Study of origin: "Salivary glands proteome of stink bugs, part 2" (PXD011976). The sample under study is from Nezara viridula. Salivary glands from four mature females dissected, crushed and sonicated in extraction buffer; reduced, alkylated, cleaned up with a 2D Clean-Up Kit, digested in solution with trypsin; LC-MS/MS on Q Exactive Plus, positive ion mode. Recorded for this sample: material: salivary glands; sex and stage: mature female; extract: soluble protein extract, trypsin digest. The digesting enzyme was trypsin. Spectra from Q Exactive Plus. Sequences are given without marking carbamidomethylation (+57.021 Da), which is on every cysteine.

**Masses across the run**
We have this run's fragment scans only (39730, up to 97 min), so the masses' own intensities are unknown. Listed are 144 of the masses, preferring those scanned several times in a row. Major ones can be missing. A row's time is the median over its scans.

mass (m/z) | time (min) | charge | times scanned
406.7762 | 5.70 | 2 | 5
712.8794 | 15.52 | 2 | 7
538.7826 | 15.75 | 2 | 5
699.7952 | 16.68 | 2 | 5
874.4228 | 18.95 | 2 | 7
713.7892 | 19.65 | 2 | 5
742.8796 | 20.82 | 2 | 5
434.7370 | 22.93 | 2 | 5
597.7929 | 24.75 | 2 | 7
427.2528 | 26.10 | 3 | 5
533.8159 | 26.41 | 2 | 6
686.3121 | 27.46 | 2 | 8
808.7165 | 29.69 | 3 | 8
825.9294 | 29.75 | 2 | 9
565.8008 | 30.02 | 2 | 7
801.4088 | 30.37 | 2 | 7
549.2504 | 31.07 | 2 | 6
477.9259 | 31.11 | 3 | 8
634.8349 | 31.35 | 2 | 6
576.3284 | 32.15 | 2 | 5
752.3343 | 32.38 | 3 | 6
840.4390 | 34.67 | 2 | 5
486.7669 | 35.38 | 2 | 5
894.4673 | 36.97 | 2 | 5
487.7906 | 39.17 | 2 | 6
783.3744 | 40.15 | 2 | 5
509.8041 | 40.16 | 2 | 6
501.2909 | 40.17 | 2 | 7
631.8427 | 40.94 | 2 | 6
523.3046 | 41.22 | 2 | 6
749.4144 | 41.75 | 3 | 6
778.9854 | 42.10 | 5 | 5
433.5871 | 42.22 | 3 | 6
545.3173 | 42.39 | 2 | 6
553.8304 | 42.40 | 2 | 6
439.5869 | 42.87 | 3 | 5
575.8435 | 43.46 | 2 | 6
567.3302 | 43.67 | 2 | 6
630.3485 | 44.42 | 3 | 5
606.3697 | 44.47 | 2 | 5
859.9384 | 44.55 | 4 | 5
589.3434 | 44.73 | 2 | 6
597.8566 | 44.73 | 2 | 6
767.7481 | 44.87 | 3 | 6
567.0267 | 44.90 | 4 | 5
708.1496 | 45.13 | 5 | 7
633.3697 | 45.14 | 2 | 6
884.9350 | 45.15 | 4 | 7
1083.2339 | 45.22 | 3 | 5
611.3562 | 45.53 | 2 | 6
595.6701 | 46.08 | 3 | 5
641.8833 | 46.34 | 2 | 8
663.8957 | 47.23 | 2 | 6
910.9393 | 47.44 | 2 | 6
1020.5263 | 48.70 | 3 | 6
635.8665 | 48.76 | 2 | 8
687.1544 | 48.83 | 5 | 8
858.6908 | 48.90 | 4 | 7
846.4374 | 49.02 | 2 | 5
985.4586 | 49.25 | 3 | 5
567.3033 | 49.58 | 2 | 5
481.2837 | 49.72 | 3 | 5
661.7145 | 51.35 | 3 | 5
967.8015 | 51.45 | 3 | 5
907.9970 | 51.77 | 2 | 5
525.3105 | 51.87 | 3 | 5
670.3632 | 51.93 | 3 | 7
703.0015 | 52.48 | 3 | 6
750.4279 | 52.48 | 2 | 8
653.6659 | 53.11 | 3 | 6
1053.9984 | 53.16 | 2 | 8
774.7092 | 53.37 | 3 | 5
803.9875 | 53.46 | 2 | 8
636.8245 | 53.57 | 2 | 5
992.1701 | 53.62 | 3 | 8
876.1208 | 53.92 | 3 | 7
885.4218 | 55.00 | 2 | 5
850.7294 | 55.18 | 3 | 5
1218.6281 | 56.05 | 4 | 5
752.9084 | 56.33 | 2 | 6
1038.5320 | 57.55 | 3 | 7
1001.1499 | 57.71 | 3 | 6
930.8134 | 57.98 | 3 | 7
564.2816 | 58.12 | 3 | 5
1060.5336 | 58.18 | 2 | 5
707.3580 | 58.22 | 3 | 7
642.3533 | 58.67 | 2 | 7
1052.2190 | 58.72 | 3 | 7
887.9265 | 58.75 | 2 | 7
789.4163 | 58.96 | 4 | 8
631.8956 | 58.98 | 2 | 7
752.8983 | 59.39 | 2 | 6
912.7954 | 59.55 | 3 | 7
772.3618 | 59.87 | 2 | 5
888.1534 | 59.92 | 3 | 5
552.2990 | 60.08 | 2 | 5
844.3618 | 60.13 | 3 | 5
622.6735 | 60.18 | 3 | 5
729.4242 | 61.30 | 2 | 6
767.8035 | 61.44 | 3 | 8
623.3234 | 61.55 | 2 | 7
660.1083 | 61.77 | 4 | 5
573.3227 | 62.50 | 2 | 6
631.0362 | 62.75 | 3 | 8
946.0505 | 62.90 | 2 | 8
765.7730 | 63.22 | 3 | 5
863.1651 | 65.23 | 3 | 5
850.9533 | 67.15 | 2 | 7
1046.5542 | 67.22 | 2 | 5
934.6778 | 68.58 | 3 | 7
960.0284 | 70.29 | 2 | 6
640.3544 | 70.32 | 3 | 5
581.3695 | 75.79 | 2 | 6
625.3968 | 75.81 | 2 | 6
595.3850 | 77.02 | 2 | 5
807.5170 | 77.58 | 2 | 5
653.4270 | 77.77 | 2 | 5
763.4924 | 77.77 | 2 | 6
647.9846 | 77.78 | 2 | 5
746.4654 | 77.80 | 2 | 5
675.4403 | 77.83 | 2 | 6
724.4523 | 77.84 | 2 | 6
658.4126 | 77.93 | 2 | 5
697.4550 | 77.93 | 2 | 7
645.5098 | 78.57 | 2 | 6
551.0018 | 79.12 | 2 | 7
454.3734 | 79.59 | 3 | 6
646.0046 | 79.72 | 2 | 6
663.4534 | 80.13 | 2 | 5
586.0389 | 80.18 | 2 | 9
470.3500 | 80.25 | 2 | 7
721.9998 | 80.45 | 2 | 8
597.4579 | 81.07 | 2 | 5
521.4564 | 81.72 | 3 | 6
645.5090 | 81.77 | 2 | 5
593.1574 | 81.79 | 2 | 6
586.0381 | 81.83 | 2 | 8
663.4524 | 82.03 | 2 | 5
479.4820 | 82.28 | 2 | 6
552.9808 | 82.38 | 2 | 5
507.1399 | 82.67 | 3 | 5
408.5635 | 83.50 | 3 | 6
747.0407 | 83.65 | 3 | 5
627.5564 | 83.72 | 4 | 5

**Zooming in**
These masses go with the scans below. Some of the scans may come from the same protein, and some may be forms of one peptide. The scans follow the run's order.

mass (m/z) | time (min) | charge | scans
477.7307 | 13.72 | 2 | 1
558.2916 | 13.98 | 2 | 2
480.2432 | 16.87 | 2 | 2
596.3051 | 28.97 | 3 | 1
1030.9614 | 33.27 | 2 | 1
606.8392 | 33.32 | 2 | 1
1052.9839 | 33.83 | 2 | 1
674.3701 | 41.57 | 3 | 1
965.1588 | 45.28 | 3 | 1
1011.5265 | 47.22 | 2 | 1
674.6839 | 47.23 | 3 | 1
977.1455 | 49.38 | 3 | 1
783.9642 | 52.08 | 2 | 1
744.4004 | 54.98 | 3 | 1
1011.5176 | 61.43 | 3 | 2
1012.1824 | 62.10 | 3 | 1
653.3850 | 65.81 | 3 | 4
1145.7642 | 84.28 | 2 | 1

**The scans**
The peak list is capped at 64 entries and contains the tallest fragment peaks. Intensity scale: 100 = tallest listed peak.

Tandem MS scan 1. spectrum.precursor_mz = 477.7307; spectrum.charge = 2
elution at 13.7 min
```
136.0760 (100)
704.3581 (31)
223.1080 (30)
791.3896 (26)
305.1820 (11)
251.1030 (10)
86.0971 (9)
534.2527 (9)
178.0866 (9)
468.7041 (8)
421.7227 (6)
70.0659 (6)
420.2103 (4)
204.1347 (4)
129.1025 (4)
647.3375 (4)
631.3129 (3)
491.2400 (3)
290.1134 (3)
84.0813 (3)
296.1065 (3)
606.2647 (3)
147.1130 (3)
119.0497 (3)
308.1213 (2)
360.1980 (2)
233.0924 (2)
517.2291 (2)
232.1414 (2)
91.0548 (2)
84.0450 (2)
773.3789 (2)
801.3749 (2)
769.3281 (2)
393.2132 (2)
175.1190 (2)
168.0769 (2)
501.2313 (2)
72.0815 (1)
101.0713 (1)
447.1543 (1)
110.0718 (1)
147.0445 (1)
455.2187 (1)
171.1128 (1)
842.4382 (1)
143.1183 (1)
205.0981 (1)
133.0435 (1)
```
Identified fragments: [(147.1130, "y1 +K"), (204.1347, "y2 +G"), (305.1820, "y3 +T"), (420.2103, "y4 +D"), (534.2527, "y5 +N"), (647.3375, "y6 +L"), (704.3581, "y7 +G"), (791.3896, "y8 +S"), (251.1030, "b2 +YS"), (308.1213, "b3 +G"), (129.1025, "y1-H2O"), (517.2291, "y5-NH3"), (773.3789, "y8-H2O"), (233.0924, "b2-H2O"), (290.1134, "b3-H2O"), (223.1080, "a2"), (143.1183, "int. GL-CO"), (171.1128, "int. GL"), (84.0813, "immonium K-NH3"), (86.0971, "immonium L/I"), (136.0760, "immonium Y")]
Best match: YSGLNDTGK
Probability: 0.99
Protein: Protein RER1 (NEZAVI_LOCUS12637, A0A9P0MR56)

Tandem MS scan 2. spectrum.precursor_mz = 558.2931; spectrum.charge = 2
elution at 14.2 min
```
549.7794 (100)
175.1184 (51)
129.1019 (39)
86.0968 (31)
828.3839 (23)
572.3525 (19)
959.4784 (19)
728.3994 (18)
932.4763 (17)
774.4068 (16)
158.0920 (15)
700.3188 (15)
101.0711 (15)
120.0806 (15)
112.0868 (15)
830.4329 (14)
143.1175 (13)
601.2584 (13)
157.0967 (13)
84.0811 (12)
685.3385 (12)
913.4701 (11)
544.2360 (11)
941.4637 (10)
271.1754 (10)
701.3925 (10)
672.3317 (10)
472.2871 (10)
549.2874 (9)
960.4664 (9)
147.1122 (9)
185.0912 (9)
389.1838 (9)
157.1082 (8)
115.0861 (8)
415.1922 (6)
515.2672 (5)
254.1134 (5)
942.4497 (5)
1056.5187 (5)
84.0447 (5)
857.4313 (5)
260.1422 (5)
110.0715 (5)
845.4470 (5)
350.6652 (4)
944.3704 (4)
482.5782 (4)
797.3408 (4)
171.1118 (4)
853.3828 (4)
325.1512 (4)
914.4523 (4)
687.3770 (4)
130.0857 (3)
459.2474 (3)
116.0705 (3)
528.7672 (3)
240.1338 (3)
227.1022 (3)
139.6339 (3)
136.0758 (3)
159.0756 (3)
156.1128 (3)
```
Identified fragments: [(175.1184, "y1 +R"), (572.3525, "y5"), (701.3925, "y6 +E"), (830.4329, "y7 +E"), (959.4784, "y8 +E"), (415.1922, "b3 +REE"), (544.2360, "b4 +E"), (601.2584, "b5 +G"), (700.3188, "b6 +V"), (350.6652, "b6++"), (828.3839, "b7 +Q"), (941.4637, "b8 +L"), (157.1082, "y1-H2O"), (158.0920, "y1-NH3"), (271.1754, "y2-NH3"), (942.4497, "y8-NH3"), (672.3317, "a6"), (913.4701, "a8"), (549.2874, "precursor-H2O++"), (549.7794, "precursor-NH3++"), (129.1019, "int. GV-CO"), (157.0967, "int. GV"), (84.0447, "immonium E-H2O"), (86.0968, "immonium L/I"), (101.0711, "immonium Q"), (112.0868, "immonium R-NH3")]
Best match: REEEGVQLR
Probability: 0.99
Protein: Importin subunit alpha (NEZAVI_LOCUS15471, A0A9P0HTE8)

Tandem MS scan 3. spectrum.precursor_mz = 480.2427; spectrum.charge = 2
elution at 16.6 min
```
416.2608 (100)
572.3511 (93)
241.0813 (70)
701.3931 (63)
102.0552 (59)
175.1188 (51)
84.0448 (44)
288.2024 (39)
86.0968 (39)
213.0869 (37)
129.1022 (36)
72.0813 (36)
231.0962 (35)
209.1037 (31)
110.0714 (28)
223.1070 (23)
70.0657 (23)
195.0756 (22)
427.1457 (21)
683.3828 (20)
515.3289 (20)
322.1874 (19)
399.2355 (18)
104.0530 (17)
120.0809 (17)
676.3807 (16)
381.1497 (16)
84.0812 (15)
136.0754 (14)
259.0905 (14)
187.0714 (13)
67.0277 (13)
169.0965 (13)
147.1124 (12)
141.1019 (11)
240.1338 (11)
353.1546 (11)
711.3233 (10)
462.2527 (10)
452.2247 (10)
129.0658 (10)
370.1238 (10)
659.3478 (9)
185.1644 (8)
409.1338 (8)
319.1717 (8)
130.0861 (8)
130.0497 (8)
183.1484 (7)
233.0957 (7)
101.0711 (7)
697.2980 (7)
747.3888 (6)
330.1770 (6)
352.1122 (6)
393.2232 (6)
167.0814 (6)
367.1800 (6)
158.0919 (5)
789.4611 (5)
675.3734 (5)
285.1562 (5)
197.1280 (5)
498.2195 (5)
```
Relative to scan 2, the neutral mass is about 156.10 Da lighter. Recurring here: that scan's y1, y5 and y6. Shifted by that mass: that scan's b3 to 259.0905 (b2 here).
Identified fragments: [(175.1188, "y1 +R"), (288.2024, "y2 +L"), (416.2608, "y3 +Q"), (515.3289, "y4 +V"), (572.3511, "y5 +G"), (701.3931, "y6 +E"), (259.0905, "b2 +EE"), (158.0919, "y1-NH3"), (399.2355, "y3-NH3"), (683.3828, "y6-H2O"), (241.0813, "b2-H2O"), (370.1238, "b3-H2O"), (427.1457, "b4-H2O"), (102.0552, "a1"), (231.0962, "a2"), (187.0714, "int. EG"), (285.1562, "int. GVQ"), (72.0813, "immonium V"), (84.0448, "immonium E-H2O"), (86.0968, "immonium L/I"), (101.0711, "immonium Q")]
Best match: EEEGVQLR
Probability: 0.99
Protein: Importin subunit alpha (NEZAVI_LOCUS15471, A0A9P0HTE8)

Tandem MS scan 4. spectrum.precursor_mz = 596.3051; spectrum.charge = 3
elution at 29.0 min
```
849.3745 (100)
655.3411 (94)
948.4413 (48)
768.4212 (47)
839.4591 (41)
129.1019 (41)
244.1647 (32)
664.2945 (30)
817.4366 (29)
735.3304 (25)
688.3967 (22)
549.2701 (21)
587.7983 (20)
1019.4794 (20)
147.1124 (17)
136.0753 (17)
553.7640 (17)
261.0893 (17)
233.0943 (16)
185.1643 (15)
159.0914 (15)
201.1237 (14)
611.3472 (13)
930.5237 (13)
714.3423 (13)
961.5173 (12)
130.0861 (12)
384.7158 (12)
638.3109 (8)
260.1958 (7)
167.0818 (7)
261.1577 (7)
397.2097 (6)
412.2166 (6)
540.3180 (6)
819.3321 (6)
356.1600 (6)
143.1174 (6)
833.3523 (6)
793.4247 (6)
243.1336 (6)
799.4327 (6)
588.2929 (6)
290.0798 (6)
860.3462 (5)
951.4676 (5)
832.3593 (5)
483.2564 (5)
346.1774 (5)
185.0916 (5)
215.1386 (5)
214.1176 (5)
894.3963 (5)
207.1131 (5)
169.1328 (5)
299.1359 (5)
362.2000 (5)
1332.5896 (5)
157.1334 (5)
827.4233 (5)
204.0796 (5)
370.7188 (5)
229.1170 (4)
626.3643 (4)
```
Identified fragments: [(147.1124, "y1 +K"), (260.1958, "y2 +L"), (549.2701, "y4 +CE"), (664.2945, "y5 +D"), (735.3304, "y6 +A"), (849.3745, "y7 +N"), (948.4413, "y8 +V"), (1019.4794, "y9 +A"), (229.1170, "b2 +DL"), (655.3411, "b6"), (768.4212, "b7 +I"), (384.7158, "b7++"), (839.4591, "b8 +A"), (129.1019, "y1-H2O"), (130.0861, "y1-NH3"), (638.3109, "b6-NH3"), (201.1237, "a2"), (167.0818, "int. PS-H2O"), (185.0916, "int. PS"), (214.1176, "int. VN"), (215.1386, "int. EL-CO"), (243.1336, "int. EL"), (290.0798, "int. CE"), (299.1359, "int. PSN"), (412.2166, "int. PSNI"), (483.2564, "int. PSNIA")]
Best match: DLKPSNIAVNADCELK
Probability: 0.99
Protein: mitogen-activated protein kinase (NEZAVI_LOCUS3784, A0A9P0EAI4)

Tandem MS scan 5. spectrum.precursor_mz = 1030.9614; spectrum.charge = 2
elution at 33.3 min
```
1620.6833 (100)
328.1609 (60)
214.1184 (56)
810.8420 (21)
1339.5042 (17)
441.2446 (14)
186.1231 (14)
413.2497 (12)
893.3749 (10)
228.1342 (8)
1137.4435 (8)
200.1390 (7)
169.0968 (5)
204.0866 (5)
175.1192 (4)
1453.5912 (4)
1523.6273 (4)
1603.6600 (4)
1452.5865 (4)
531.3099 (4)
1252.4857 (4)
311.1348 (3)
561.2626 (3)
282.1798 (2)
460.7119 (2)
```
Identified fragments: [(175.1192, "y1 +R"), (561.2626, "y4 +QEE"), (893.3749, "y7 +NSM"), (1137.4435, "y9 +ED"), (1339.5042, "y11 +SD"), (1452.5865, "y12 +L"), (1523.6273, "y13 +A"), (1620.6833, "y14 +P"), (810.8420, "y14++"), (214.1184, "b2 +NV"), (328.1609, "b3 +N"), (441.2446, "b4 +I"), (1603.6600, "y14-NH3"), (311.1348, "b3-NH3"), (186.1231, "a2"), (413.2497, "a4"), (169.0968, "int. PA"), (200.1390, "int. NI-CO"), (228.1342, "int. NI"), (282.1798, "int. IPA"), (1453.5912, "y12 M+1")]
Best match: NVNIPALSDEDNSMQEER
Probability: 0.99
Protein: Importin subunit alpha (NEZAVI_LOCUS15471, A0A9P0HTE8)

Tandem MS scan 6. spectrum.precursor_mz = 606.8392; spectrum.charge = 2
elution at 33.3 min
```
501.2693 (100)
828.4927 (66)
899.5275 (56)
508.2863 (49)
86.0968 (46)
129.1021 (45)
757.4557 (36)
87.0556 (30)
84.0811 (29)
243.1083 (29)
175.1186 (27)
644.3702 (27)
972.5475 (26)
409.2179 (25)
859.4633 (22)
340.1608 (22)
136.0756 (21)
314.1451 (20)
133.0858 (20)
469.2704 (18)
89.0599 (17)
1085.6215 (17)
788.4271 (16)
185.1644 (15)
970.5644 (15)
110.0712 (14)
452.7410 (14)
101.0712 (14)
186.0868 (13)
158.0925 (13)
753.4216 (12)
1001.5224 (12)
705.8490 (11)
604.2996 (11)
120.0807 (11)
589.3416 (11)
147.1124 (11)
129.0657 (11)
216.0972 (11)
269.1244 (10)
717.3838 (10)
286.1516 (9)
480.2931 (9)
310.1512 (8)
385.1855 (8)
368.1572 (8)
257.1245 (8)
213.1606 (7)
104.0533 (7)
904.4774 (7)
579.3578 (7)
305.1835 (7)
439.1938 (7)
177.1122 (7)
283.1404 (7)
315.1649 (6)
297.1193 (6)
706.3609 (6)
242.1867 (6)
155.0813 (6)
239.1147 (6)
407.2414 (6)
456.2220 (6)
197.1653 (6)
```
Identified fragments: [(175.1186, "y1 +R"), (644.3702, "y5"), (757.4557, "y6 +I"), (828.4927, "y7 +A"), (899.5275, "y8 +A"), (970.5644, "y9 +A"), (129.0657, "b2 +GA"), (243.1083, "b3 +N"), (314.1451, "b4 +A"), (385.1855, "b5 +A"), (456.2220, "b6 +A"), (158.0925, "y1-NH3"), (286.1516, "y2-H2O"), (297.1193, "b4-NH3"), (368.1572, "b5-NH3"), (439.1938, "b6-NH3"), (101.0712, "a2"), (257.1245, "int. ANA"), (86.0968, "immonium L/I"), (87.0556, "immonium N")]
Best match: GANAAAINLLER
Probability: 0.99
Protein: mitogen-activated protein kinase (NEZAVI_LOCUS3784, A0A9P0EAI4)
Probably mixed in: KLLAALSGLGDR (2+), giving b2 242.1867, y6 604.2996, y7 717.3838, y8 788.4271, y9 859.4633, y10 972.5475

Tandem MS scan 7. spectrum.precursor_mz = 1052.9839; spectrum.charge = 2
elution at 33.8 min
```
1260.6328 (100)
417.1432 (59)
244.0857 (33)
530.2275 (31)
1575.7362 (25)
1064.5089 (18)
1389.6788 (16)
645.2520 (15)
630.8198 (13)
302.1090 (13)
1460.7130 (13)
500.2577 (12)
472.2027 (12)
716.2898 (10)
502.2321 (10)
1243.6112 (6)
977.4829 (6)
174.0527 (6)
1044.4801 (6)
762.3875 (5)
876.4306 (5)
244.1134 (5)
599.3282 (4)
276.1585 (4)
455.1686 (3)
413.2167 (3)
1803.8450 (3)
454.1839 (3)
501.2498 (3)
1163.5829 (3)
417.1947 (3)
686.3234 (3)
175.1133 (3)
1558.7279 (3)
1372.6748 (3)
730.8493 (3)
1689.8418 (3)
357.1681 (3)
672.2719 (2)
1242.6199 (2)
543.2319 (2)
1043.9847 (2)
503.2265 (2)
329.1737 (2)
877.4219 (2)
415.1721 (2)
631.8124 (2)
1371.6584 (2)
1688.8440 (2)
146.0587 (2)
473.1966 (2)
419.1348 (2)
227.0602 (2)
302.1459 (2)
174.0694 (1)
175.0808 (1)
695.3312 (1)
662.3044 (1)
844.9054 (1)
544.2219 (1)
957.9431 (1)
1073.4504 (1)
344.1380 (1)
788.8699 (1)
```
Identified fragments: [(500.2577, "y4"), (599.3282, "y5 +V"), (762.3875, "y6 +Y"), (876.4306, "y7 +N"), (977.4829, "y8 +T"), (1064.5089, "y9 +S"), (1163.5829, "y10 +V"), (1260.6328, "y11 +P"), (630.8198, "y11++"), (1389.6788, "y12 +E"), (1460.7130, "y13 +A"), (1575.7362, "y14 +D"), (844.9054, "y15++ +I"), (1803.8450, "y16 +D"), (417.1432, "b3 +(ac)-MQD"), (530.2275, "b4 +I"), (645.2520, "b5 +D"), (716.2898, "b6 +A"), (1242.6199, "y11-H2O"), (1243.6112, "y11-NH3"), (1371.6584, "y12-H2O"), (1558.7279, "y14-NH3"), (957.9431, "y17-NH3++"), (502.2321, "a4"), (1043.9847, "precursor-H2O++"), (1044.4801, "precursor-NH3++"), (472.2027, "int. QDID")]
Best match: (ac)-MQDIDAEPVSTNYVSHTR
Probability: 0.99
Protein: Protein RER1 (NEZAVI_LOCUS12637, A0A9P0MR56)

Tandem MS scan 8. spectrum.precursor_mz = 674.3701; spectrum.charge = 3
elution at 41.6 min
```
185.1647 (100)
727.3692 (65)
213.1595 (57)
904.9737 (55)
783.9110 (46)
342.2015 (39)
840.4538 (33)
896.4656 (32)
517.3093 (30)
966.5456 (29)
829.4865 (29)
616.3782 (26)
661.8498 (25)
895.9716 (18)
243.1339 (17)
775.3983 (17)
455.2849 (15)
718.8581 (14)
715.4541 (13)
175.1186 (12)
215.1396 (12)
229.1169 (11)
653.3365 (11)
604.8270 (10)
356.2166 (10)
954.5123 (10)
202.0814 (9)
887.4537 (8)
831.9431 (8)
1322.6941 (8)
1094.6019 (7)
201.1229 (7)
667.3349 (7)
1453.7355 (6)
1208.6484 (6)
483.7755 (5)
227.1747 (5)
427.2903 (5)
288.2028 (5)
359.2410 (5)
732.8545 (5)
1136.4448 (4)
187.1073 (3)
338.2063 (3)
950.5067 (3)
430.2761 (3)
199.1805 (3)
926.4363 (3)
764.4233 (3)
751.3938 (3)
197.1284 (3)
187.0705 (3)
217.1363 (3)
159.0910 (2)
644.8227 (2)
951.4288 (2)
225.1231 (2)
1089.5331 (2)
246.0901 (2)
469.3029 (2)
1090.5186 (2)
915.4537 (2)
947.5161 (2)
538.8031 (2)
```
Identified fragments: [(175.1186, "y1 +R"), (288.2028, "y2 +L"), (359.2410, "y3 +A"), (430.2761, "y4 +A"), (517.3093, "y5 +S"), (616.3782, "y6 +V"), (829.4865, "y8 +NV"), (966.5456, "y9 +H"), (483.7755, "y9++"), (1094.6019, "y10 +Q"), (1208.6484, "y11 +N"), (604.8270, "y11++"), (1322.6941, "y12 +N"), (661.8498, "y12++"), (1453.7355, "y13 +M"), (727.3692, "y13++"), (783.9110, "y14++ +L"), (840.4538, "y15++ +L"), (904.9737, "y16++ +E"), (954.5123, "y17++ +V"), (213.1595, "b2 +LV"), (342.2015, "b3 +E"), (455.2849, "b4 +L"), (538.8031, "y10-H2O++"), (653.3365, "y12-NH3++"), (718.8581, "y13-NH3++"), (775.3983, "y14-NH3++"), (895.9716, "y16-H2O++"), (896.4656, "y16-NH3++"), (644.8227, "b11-H2O++"), (185.1647, "a2"), (427.2903, "a4"), (187.1073, "int. VS"), (199.1805, "int. LL-CO"), (201.1229, "int. VE-CO"), (215.1396, "int. EL-CO"), (225.1231, "int. EL-H2O"), (227.1747, "int. LL"), (229.1169, "int. VE"), (243.1339, "int. EL"), (246.0901, "int. MN"), (338.2063, "int. ELL-H2O"), (356.2166, "int. ELL")]
Best match: LVELLMNNQHNVVSAALR
Probability: 0.99
Protein: Importin subunit alpha (NEZAVI_LOCUS15471, A0A9P0HTE8)

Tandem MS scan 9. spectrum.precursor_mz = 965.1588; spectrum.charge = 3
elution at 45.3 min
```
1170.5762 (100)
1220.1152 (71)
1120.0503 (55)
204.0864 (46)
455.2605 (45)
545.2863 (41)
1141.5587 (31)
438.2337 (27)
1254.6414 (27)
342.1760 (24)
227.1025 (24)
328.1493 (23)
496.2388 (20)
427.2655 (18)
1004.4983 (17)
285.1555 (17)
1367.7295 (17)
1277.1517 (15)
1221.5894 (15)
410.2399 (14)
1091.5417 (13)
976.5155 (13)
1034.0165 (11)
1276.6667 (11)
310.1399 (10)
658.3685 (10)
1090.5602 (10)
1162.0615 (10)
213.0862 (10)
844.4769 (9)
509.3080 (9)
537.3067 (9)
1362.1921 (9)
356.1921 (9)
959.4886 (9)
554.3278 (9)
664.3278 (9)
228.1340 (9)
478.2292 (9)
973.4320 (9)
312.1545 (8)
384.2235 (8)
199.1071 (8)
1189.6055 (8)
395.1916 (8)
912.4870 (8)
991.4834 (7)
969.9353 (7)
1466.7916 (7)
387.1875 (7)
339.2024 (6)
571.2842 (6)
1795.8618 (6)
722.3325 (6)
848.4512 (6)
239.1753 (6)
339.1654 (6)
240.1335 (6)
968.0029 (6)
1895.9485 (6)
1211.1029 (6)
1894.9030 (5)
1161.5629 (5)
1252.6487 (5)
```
Identified fragments: [(545.2863, "y4"), (658.3685, "y5 +L"), (844.4769, "y7 +SV"), (1004.4983, "y8 +C"), (1141.5587, "y9 +H"), (571.2842, "y9++"), (1254.6414, "y10 +L"), (1367.7295, "y11 +I"), (1466.7916, "y12 +V"), (848.4512, "y14++ +TQ"), (912.4870, "y15++ +Q"), (976.5155, "y16++ +Q"), (1034.0165, "y17++ +D"), (1091.5417, "y18++ +D"), (1120.0503, "y19++ +G"), (1170.5762, "y20++ +T"), (1220.1152, "y21++ +V"), (1276.6667, "y22++ +I"), (1362.1921, "y24++ +GN"), (228.1340, "b3 +AVG"), (342.1760, "b4 +N"), (455.2605, "b5 +I"), (554.3278, "b6 +V"), (968.0029, "y16-NH3++"), (1161.5629, "y20-H2O++"), (1162.0615, "y20-NH3++"), (1211.1029, "y21-H2O++"), (438.2337, "b5-NH3"), (537.3067, "b6-NH3"), (427.2655, "a5"), (959.4886, "precursor-NH3+++"), (285.1555, "int. GNI"), (384.2235, "int. VGNI")]
Best match: AVGNIVTGDDQQTQVILHCSVLPCLR
Probability: 0.99
Protein: Importin subunit alpha (NEZAVI_LOCUS15471, A0A9P0HTE8)

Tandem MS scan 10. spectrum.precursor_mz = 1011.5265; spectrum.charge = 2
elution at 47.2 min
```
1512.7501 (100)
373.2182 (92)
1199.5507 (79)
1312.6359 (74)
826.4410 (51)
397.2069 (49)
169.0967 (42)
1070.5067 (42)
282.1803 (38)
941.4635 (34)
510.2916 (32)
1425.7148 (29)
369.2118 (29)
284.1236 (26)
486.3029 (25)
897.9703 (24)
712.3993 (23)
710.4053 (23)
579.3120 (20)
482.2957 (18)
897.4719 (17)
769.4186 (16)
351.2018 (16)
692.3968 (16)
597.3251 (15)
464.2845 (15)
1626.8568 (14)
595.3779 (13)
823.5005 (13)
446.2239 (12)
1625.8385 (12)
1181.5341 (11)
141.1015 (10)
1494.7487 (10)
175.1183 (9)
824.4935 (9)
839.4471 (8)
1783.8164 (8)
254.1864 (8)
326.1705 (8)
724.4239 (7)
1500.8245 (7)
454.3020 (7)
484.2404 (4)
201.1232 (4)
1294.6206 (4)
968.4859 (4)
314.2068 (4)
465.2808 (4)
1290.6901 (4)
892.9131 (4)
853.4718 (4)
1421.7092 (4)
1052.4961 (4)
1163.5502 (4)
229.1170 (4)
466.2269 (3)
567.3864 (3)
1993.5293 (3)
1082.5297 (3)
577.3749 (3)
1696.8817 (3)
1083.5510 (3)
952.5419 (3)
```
Identified fragments: [(175.1183, "y1 +R"), (373.2182, "y3 +PT"), (486.3029, "y4 +L"), (712.3993, "y6 +PE"), (769.4186, "y7 +G"), (826.4410, "y8 +G"), (941.4635, "y9 +D"), (1070.5067, "y10 +E"), (1199.5507, "y11 +E"), (1312.6359, "y12 +L"), (1425.7148, "y13 +L"), (1512.7501, "y14 +S"), (1625.8385, "y15 +I"), (1696.8817, "y16 +A"), (897.4719, "y17++ +P"), (229.1170, "b2 +ID"), (326.1705, "b3 +P"), (397.2069, "b4 +A"), (510.2916, "b5 +I"), (597.3251, "b6 +S"), (710.4053, "b7 +L"), (823.5005, "b8 +L"), (952.5419, "b9 +E"), (1052.4961, "y10-H2O"), (1181.5341, "y11-H2O"), (1294.6206, "y12-H2O"), (1494.7487, "y14-H2O"), (579.3120, "b6-H2O"), (692.3968, "b7-H2O"), (201.1232, "a2"), (369.2118, "a4"), (482.2957, "a5"), (141.1015, "int. PA-CO"), (169.0967, "int. PA"), (282.1803, "int. PAI"), (284.1236, "int. DPA"), (314.2068, "int. ISL"), (595.3779, "int. PAISLL"), (897.9703, "y17++ M+1")]
Best match: IDPAISLLEEDGGPELPTR
Probability: 0.99
Protein: Protein RER1 (NEZAVI_LOCUS12637, A0A9P0MR56)

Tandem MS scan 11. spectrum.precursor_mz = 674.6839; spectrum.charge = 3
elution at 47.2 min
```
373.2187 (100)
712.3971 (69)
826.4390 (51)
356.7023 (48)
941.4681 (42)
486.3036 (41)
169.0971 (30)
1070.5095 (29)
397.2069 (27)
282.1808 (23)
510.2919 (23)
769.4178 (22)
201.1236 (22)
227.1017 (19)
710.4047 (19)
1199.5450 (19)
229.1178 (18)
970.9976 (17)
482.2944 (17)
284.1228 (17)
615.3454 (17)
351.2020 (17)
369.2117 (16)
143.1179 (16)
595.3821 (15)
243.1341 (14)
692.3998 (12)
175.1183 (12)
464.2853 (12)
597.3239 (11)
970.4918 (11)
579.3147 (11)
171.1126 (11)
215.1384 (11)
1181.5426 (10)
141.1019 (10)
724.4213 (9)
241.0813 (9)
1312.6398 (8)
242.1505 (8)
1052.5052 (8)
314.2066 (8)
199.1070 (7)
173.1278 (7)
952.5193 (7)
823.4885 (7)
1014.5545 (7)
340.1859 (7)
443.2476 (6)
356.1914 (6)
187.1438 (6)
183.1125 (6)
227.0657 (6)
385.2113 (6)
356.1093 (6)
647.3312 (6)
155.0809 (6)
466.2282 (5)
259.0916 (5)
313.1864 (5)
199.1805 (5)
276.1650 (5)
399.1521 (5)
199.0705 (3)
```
The same neutral mass as scan 10, at another charge and at about the same time. The peaks in common include that scan's y4, y6, y7, y8, y9, y10, y11 and y12.
Identified fragments: [(175.1183, "y1 +R"), (276.1650, "y2 +T"), (373.2187, "y3 +P"), (486.3036, "y4 +L"), (615.3454, "y5 +E"), (712.3971, "y6 +P"), (356.7023, "y6++"), (769.4178, "y7 +G"), (385.2113, "y7++"), (826.4390, "y8 +G"), (941.4681, "y9 +D"), (1070.5095, "y10 +E"), (1199.5450, "y11 +E"), (1312.6398, "y12 +L"), (229.1178, "b2 +ID"), (397.2069, "b4 +PA"), (510.2919, "b5 +I"), (597.3239, "b6 +S"), (710.4047, "b7 +L"), (823.4885, "b8 +L"), (356.1914, "y3-NH3"), (1052.5052, "y10-H2O"), (1181.5426, "y11-H2O"), (579.3147, "b6-H2O"), (692.3998, "b7-H2O"), (201.1236, "a2"), (369.2117, "a4"), (482.2944, "a5"), (141.1019, "int. PA-CO"), (155.0809, "int. GP"), (169.0971, "int. PA"), (171.1126, "int. PT-CO"), (199.1070, "int. PT"), (215.1384, "int. LE-CO"), (227.1017, "int. PE"), (241.0813, "int. EE-H2O"), (243.1341, "int. LE"), (259.0916, "int. EE"), (282.1808, "int. PAI"), (284.1228, "int. DPA"), (314.2066, "int. ISL"), (340.1859, "int. PEL"), (443.2476, "int. SLLE"), (595.3821, "int. PAISLL")]
Best match: IDPAISLLEEDGGPELPTR
Probability: 0.99
Protein: Protein RER1 (NEZAVI_LOCUS12637, A0A9P0MR56)

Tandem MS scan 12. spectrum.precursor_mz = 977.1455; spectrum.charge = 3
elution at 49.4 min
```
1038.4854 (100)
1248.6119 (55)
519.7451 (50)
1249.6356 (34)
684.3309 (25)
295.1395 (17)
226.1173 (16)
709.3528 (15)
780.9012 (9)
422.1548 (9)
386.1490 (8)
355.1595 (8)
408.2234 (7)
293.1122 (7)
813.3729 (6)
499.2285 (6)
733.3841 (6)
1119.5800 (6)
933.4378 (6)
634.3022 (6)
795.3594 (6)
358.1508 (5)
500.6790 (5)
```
Identified fragments: [(684.3309, "y7"), (813.3729, "y8 +E"), (1038.4854, "y10 +PQ"), (519.7451, "y10++"), (1248.6119, "y12 +PI"), (634.3022, "b5"), (795.3594, "y8-H2O"), (226.1173, "int. PQ"), (293.1122, "int. YE"), (355.1595, "int. PQE"), (386.1490, "int. PQC"), (422.1548, "int. YEE")]
Best match: LVYEEVTTFTPQCLPIPQEPTGVSHS
Probability: 0.60
Protein: mitogen-activated protein kinase (NEZAVI_LOCUS3784, A0A9P0EAI4), if the peptide is right

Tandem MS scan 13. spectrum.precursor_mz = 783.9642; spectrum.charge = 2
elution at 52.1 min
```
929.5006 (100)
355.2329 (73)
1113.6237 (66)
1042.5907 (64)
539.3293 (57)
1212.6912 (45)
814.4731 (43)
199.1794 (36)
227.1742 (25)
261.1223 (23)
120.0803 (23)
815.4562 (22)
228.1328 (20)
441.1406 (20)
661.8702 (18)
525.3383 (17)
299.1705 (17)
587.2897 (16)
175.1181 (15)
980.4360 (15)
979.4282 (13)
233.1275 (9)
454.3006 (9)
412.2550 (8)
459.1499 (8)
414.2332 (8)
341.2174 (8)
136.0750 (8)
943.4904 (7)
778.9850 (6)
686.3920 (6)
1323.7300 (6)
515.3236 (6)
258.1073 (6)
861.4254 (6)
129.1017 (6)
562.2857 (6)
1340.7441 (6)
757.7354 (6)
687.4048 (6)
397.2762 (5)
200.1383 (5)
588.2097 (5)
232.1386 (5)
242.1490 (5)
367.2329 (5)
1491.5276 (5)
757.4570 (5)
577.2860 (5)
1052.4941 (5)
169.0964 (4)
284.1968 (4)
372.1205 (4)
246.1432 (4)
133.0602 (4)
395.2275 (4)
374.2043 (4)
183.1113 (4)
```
Identified fragments: [(175.1181, "y1 +R"), (515.3236, "y4 +NIL"), (757.4570, "y6 +LE"), (814.4731, "y7 +G"), (929.5006, "y8 +N(deam)"), (1042.5907, "y9 +L"), (1113.6237, "y10 +A"), (1212.6912, "y11 +V"), (1340.7441, "y12 +Q"), (227.1742, "b2 +II"), (355.2329, "b3 +Q"), (454.3006, "b4 +V"), (525.3383, "b5 +A"), (1323.7300, "y12-NH3"), (661.8702, "y12-H2O++"), (199.1794, "a2"), (200.1383, "int. QV-CO"), (228.1328, "int. QV"), (242.1490, "int. IQ"), (284.1968, "int. VAL"), (299.1705, "int. QVA"), (341.2174, "int. IQV"), (412.2550, "int. IQVA")]
Best match: IIQVALN(deam)GLENILR
Probability: 0.98
Protein: Importin subunit alpha (NEZAVI_LOCUS15471, A0A9P0HTE8)

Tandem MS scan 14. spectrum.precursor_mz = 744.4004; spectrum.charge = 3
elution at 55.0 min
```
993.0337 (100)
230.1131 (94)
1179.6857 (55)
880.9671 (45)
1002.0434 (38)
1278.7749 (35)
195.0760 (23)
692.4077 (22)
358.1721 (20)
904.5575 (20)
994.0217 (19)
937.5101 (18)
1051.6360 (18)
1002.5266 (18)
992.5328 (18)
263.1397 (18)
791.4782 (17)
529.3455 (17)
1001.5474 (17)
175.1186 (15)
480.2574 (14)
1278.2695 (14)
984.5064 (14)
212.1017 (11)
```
Identified fragments: [(175.1186, "y1 +R"), (529.3455, "y4 +QIL"), (692.4077, "y5 +Y"), (791.4782, "y6 +V"), (904.5575, "y7 +L"), (1051.6360, "y8 +F"), (1179.6857, "y9 +Q"), (880.9671, "y14++"), (937.5101, "y15++ +L"), (1001.5474, "y16++ +Q"), (230.1131, "b2 +TQ"), (358.1721, "b3 +Q"), (992.5328, "y16-H2O++"), (993.0337, "y16-NH3++"), (212.1017, "b2-H2O"), (263.1397, "int. VY"), (1002.0434, "y16++ M+1")]
Best match: TQQLTDEHVQFLVYQILR
Probability: 0.99
Protein: mitogen-activated protein kinase (NEZAVI_LOCUS3784, A0A9P0EAI4)

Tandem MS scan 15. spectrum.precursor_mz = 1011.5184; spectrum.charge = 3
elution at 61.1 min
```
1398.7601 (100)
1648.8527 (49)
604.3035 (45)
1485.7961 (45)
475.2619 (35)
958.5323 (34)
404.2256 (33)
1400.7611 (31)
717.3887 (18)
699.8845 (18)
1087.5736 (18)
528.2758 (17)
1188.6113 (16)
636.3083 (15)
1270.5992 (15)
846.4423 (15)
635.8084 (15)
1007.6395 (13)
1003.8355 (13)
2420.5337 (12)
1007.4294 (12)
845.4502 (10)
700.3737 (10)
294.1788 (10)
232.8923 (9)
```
Identified fragments: [(404.2256, "y3 +TQR"), (475.2619, "y4 +A"), (604.3035, "y5 +E"), (717.3887, "y6 +L"), (845.4502, "y7 +Q"), (958.5323, "y8 +L"), (1087.5736, "y9 +E"), (1188.6113, "y10 +T"), (1398.7601, "y12 +PL"), (699.8845, "y12++"), (1485.7961, "y13 +S"), (1648.8527, "y14 +Y"), (528.2758, "b6"), (1270.5992, "b13")]
Best match: VSNGGITPDMVQAIYSPLTELQLEATQR at M+1
Probability: 0.90
Protein: Importin subunit alpha (NEZAVI_LOCUS15471, A0A9P0HTE8)

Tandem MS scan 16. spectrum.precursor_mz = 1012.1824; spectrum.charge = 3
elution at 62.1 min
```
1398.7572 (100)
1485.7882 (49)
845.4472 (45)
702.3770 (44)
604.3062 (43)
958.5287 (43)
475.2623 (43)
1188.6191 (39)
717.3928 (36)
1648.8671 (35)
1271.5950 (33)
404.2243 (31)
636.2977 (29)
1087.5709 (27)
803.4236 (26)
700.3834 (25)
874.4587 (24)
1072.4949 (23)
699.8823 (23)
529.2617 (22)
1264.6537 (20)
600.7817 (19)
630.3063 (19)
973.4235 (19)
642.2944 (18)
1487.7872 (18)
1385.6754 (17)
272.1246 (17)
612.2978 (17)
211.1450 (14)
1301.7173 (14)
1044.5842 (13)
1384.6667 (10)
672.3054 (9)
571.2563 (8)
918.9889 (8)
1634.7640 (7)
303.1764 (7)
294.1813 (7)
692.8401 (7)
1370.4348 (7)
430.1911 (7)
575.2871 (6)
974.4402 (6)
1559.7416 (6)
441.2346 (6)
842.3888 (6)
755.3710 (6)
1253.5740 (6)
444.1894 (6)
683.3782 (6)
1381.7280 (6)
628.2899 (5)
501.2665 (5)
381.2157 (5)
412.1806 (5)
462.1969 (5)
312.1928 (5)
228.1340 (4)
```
Identified fragments: [(303.1764, "y2 +QR"), (404.2243, "y3 +T"), (475.2623, "y4 +A"), (604.3062, "y5 +E"), (717.3928, "y6 +L"), (845.4472, "y7 +Q"), (958.5287, "y8 +L"), (1087.5709, "y9 +E"), (1188.6191, "y10 +T"), (1301.7173, "y11 +L"), (1398.7572, "y12 +P"), (699.8823, "y12++"), (1485.7882, "y13 +S"), (1648.8671, "y14 +Y"), (529.2617, "b6"), (630.3063, "b7 +T"), (842.3888, "b9 +PD"), (973.4235, "b10 +M"), (1072.4949, "b11 +V"), (1271.5950, "b13 +QA"), (1384.6667, "b14 +I"), (1634.7640, "b16 +YS"), (1381.7280, "y12-NH3"), (612.2978, "b7-H2O"), (1253.5740, "b13-H2O"), (501.2665, "a6"), (211.1450, "int. PL"), (228.1340, "int. VQ"), (294.1813, "int. ITP-H2O"), (312.1928, "int. ITP"), (430.1911, "int. EATQ"), (441.2346, "int. PLTE"), (571.2563, "int. PDMVQ"), (642.2944, "int. PDMVQA"), (700.3834, "y12++ M+1"), (1385.6754, "b14 M+1")]
Best match: VSN(deam)GGITPDMVQAIYSPLTELQLEATQR at M+2
Probability: 0.90
Protein: Importin subunit alpha (NEZAVI_LOCUS15471, A0A9P0HTE8)

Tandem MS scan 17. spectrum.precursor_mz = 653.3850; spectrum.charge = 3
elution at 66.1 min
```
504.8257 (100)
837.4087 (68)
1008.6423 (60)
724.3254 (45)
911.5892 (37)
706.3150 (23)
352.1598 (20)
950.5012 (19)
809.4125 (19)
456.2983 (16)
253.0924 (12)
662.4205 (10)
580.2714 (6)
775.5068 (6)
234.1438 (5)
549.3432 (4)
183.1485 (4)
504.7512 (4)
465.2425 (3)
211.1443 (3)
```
Identified fragments: [(234.1438, "y2 +SK"), (911.5892, "y8"), (456.2983, "y8++"), (1008.6423, "y9 +P"), (504.8257, "y9++"), (253.0924, "b2 +DH"), (352.1598, "b3 +V"), (465.2425, "b4 +L"), (580.2714, "b5 +D"), (724.3254, "b7 +SG"), (837.4087, "b8 +I"), (706.3150, "b7-H2O"), (809.4125, "a8"), (183.1485, "int. LP-CO"), (211.1443, "int. LP"), (662.4205, "int. PPLLQL")]
Best match: DHVLDSGILPPLLQLLSK
Probability: 0.99
Protein: Importin subunit alpha (NEZAVI_LOCUS15471, A0A9P0HTE8)

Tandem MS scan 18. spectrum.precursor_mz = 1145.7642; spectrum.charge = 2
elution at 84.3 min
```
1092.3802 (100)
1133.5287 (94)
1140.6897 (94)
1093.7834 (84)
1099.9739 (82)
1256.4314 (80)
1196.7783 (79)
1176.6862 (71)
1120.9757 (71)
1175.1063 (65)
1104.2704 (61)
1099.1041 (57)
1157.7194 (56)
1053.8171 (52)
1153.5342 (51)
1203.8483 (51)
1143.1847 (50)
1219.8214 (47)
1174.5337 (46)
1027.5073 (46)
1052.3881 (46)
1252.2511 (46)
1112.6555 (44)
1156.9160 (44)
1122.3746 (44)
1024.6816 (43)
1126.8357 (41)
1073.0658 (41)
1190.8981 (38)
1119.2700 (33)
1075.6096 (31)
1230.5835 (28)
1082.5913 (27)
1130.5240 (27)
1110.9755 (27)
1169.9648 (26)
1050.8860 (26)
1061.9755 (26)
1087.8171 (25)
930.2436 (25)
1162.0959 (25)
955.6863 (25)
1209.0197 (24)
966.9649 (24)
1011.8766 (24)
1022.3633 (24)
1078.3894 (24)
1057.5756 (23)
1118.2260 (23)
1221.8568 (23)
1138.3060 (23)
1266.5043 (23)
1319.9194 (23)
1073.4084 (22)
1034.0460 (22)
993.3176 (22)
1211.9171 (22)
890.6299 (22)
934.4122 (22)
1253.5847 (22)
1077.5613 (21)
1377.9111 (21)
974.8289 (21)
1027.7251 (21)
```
Identified fragments: -
Best match: none found

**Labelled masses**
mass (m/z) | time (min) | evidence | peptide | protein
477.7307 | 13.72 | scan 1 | YSGLNDTGK | Protein RER1 (A0A9P0MR56)
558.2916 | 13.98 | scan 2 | REEEGVQLR | Importin subunit alpha (A0A9P0HTE8)
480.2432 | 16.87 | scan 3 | EEEGVQLR | Importin subunit alpha (A0A9P0HTE8)
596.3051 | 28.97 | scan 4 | DLKPSNIAVNADCELK | mitogen-activated protein kinase (A0A9P0EAI4)
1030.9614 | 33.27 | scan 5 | NVNIPALSDEDNSMQEER | Importin subunit alpha (A0A9P0HTE8)
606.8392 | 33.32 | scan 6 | GANAAAINLLER | mitogen-activated protein kinase (A0A9P0EAI4)
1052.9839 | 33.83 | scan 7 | (ac)-MQDIDAEPVSTNYVSHTR | Protein RER1 (A0A9P0MR56)
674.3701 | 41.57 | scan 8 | LVELLMNNQHNVVSAALR | Importin subunit alpha (A0A9P0HTE8)
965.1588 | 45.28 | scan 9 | AVGNIVTGDDQQTQVILHCSVLPCLR | Importin subunit alpha (A0A9P0HTE8)
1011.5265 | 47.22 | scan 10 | IDPAISLLEEDGGPELPTR | Protein RER1 (A0A9P0MR56)
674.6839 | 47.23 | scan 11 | IDPAISLLEEDGGPELPTR | Protein RER1 (A0A9P0MR56)
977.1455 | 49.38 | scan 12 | LVYEEVTTFTPQCLPIPQEPTGVSHS (uncertain) | mitogen-activated protein kinase (A0A9P0EAI4), if the peptide is right
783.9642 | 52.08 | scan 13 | IIQVALN(deam)GLENILR | Importin subunit alpha (A0A9P0HTE8)
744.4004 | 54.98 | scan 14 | TQQLTDEHVQFLVYQILR | mitogen-activated protein kinase (A0A9P0EAI4)
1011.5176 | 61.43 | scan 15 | VSNGGITPDMVQAIYSPLTELQLEATQR at M+1 | Importin subunit alpha (A0A9P0HTE8)
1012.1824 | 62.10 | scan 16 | VSN(deam)GGITPDMVQAIYSPLTELQLEATQR at M+2 | Importin subunit alpha (A0A9P0HTE8)
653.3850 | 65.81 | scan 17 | DHVLDSGILPPLLQLLSK | Importin subunit alpha (A0A9P0HTE8)
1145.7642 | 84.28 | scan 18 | unassigned | -

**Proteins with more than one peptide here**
- Scans 1, 7, 10 and 11: 3 peptides of Protein RER1 (NEZAVI_LOCUS12637, A0A9P0MR56). These scans cover residues 2-19, 84-102 and 182-190 of its 213 residues.
- Scans 2, 3, 5, 8, 9, 13, 15, 16 and 17: 8 peptides of Importin subunit alpha (NEZAVI_LOCUS15471, A0A9P0HTE8). These scans cover residues 24-32, 45-90, 189-206, 285-328 and 423-436 of its 525 residues.
- Scans 4, 6 and 14: 3 peptides of mitogen-activated protein kinase (NEZAVI_LOCUS3784, A0A9P0EAI4). These scans cover residues 115-132, 146-161 and 272-283 of its 361 residues. Scan 12 may belong here too.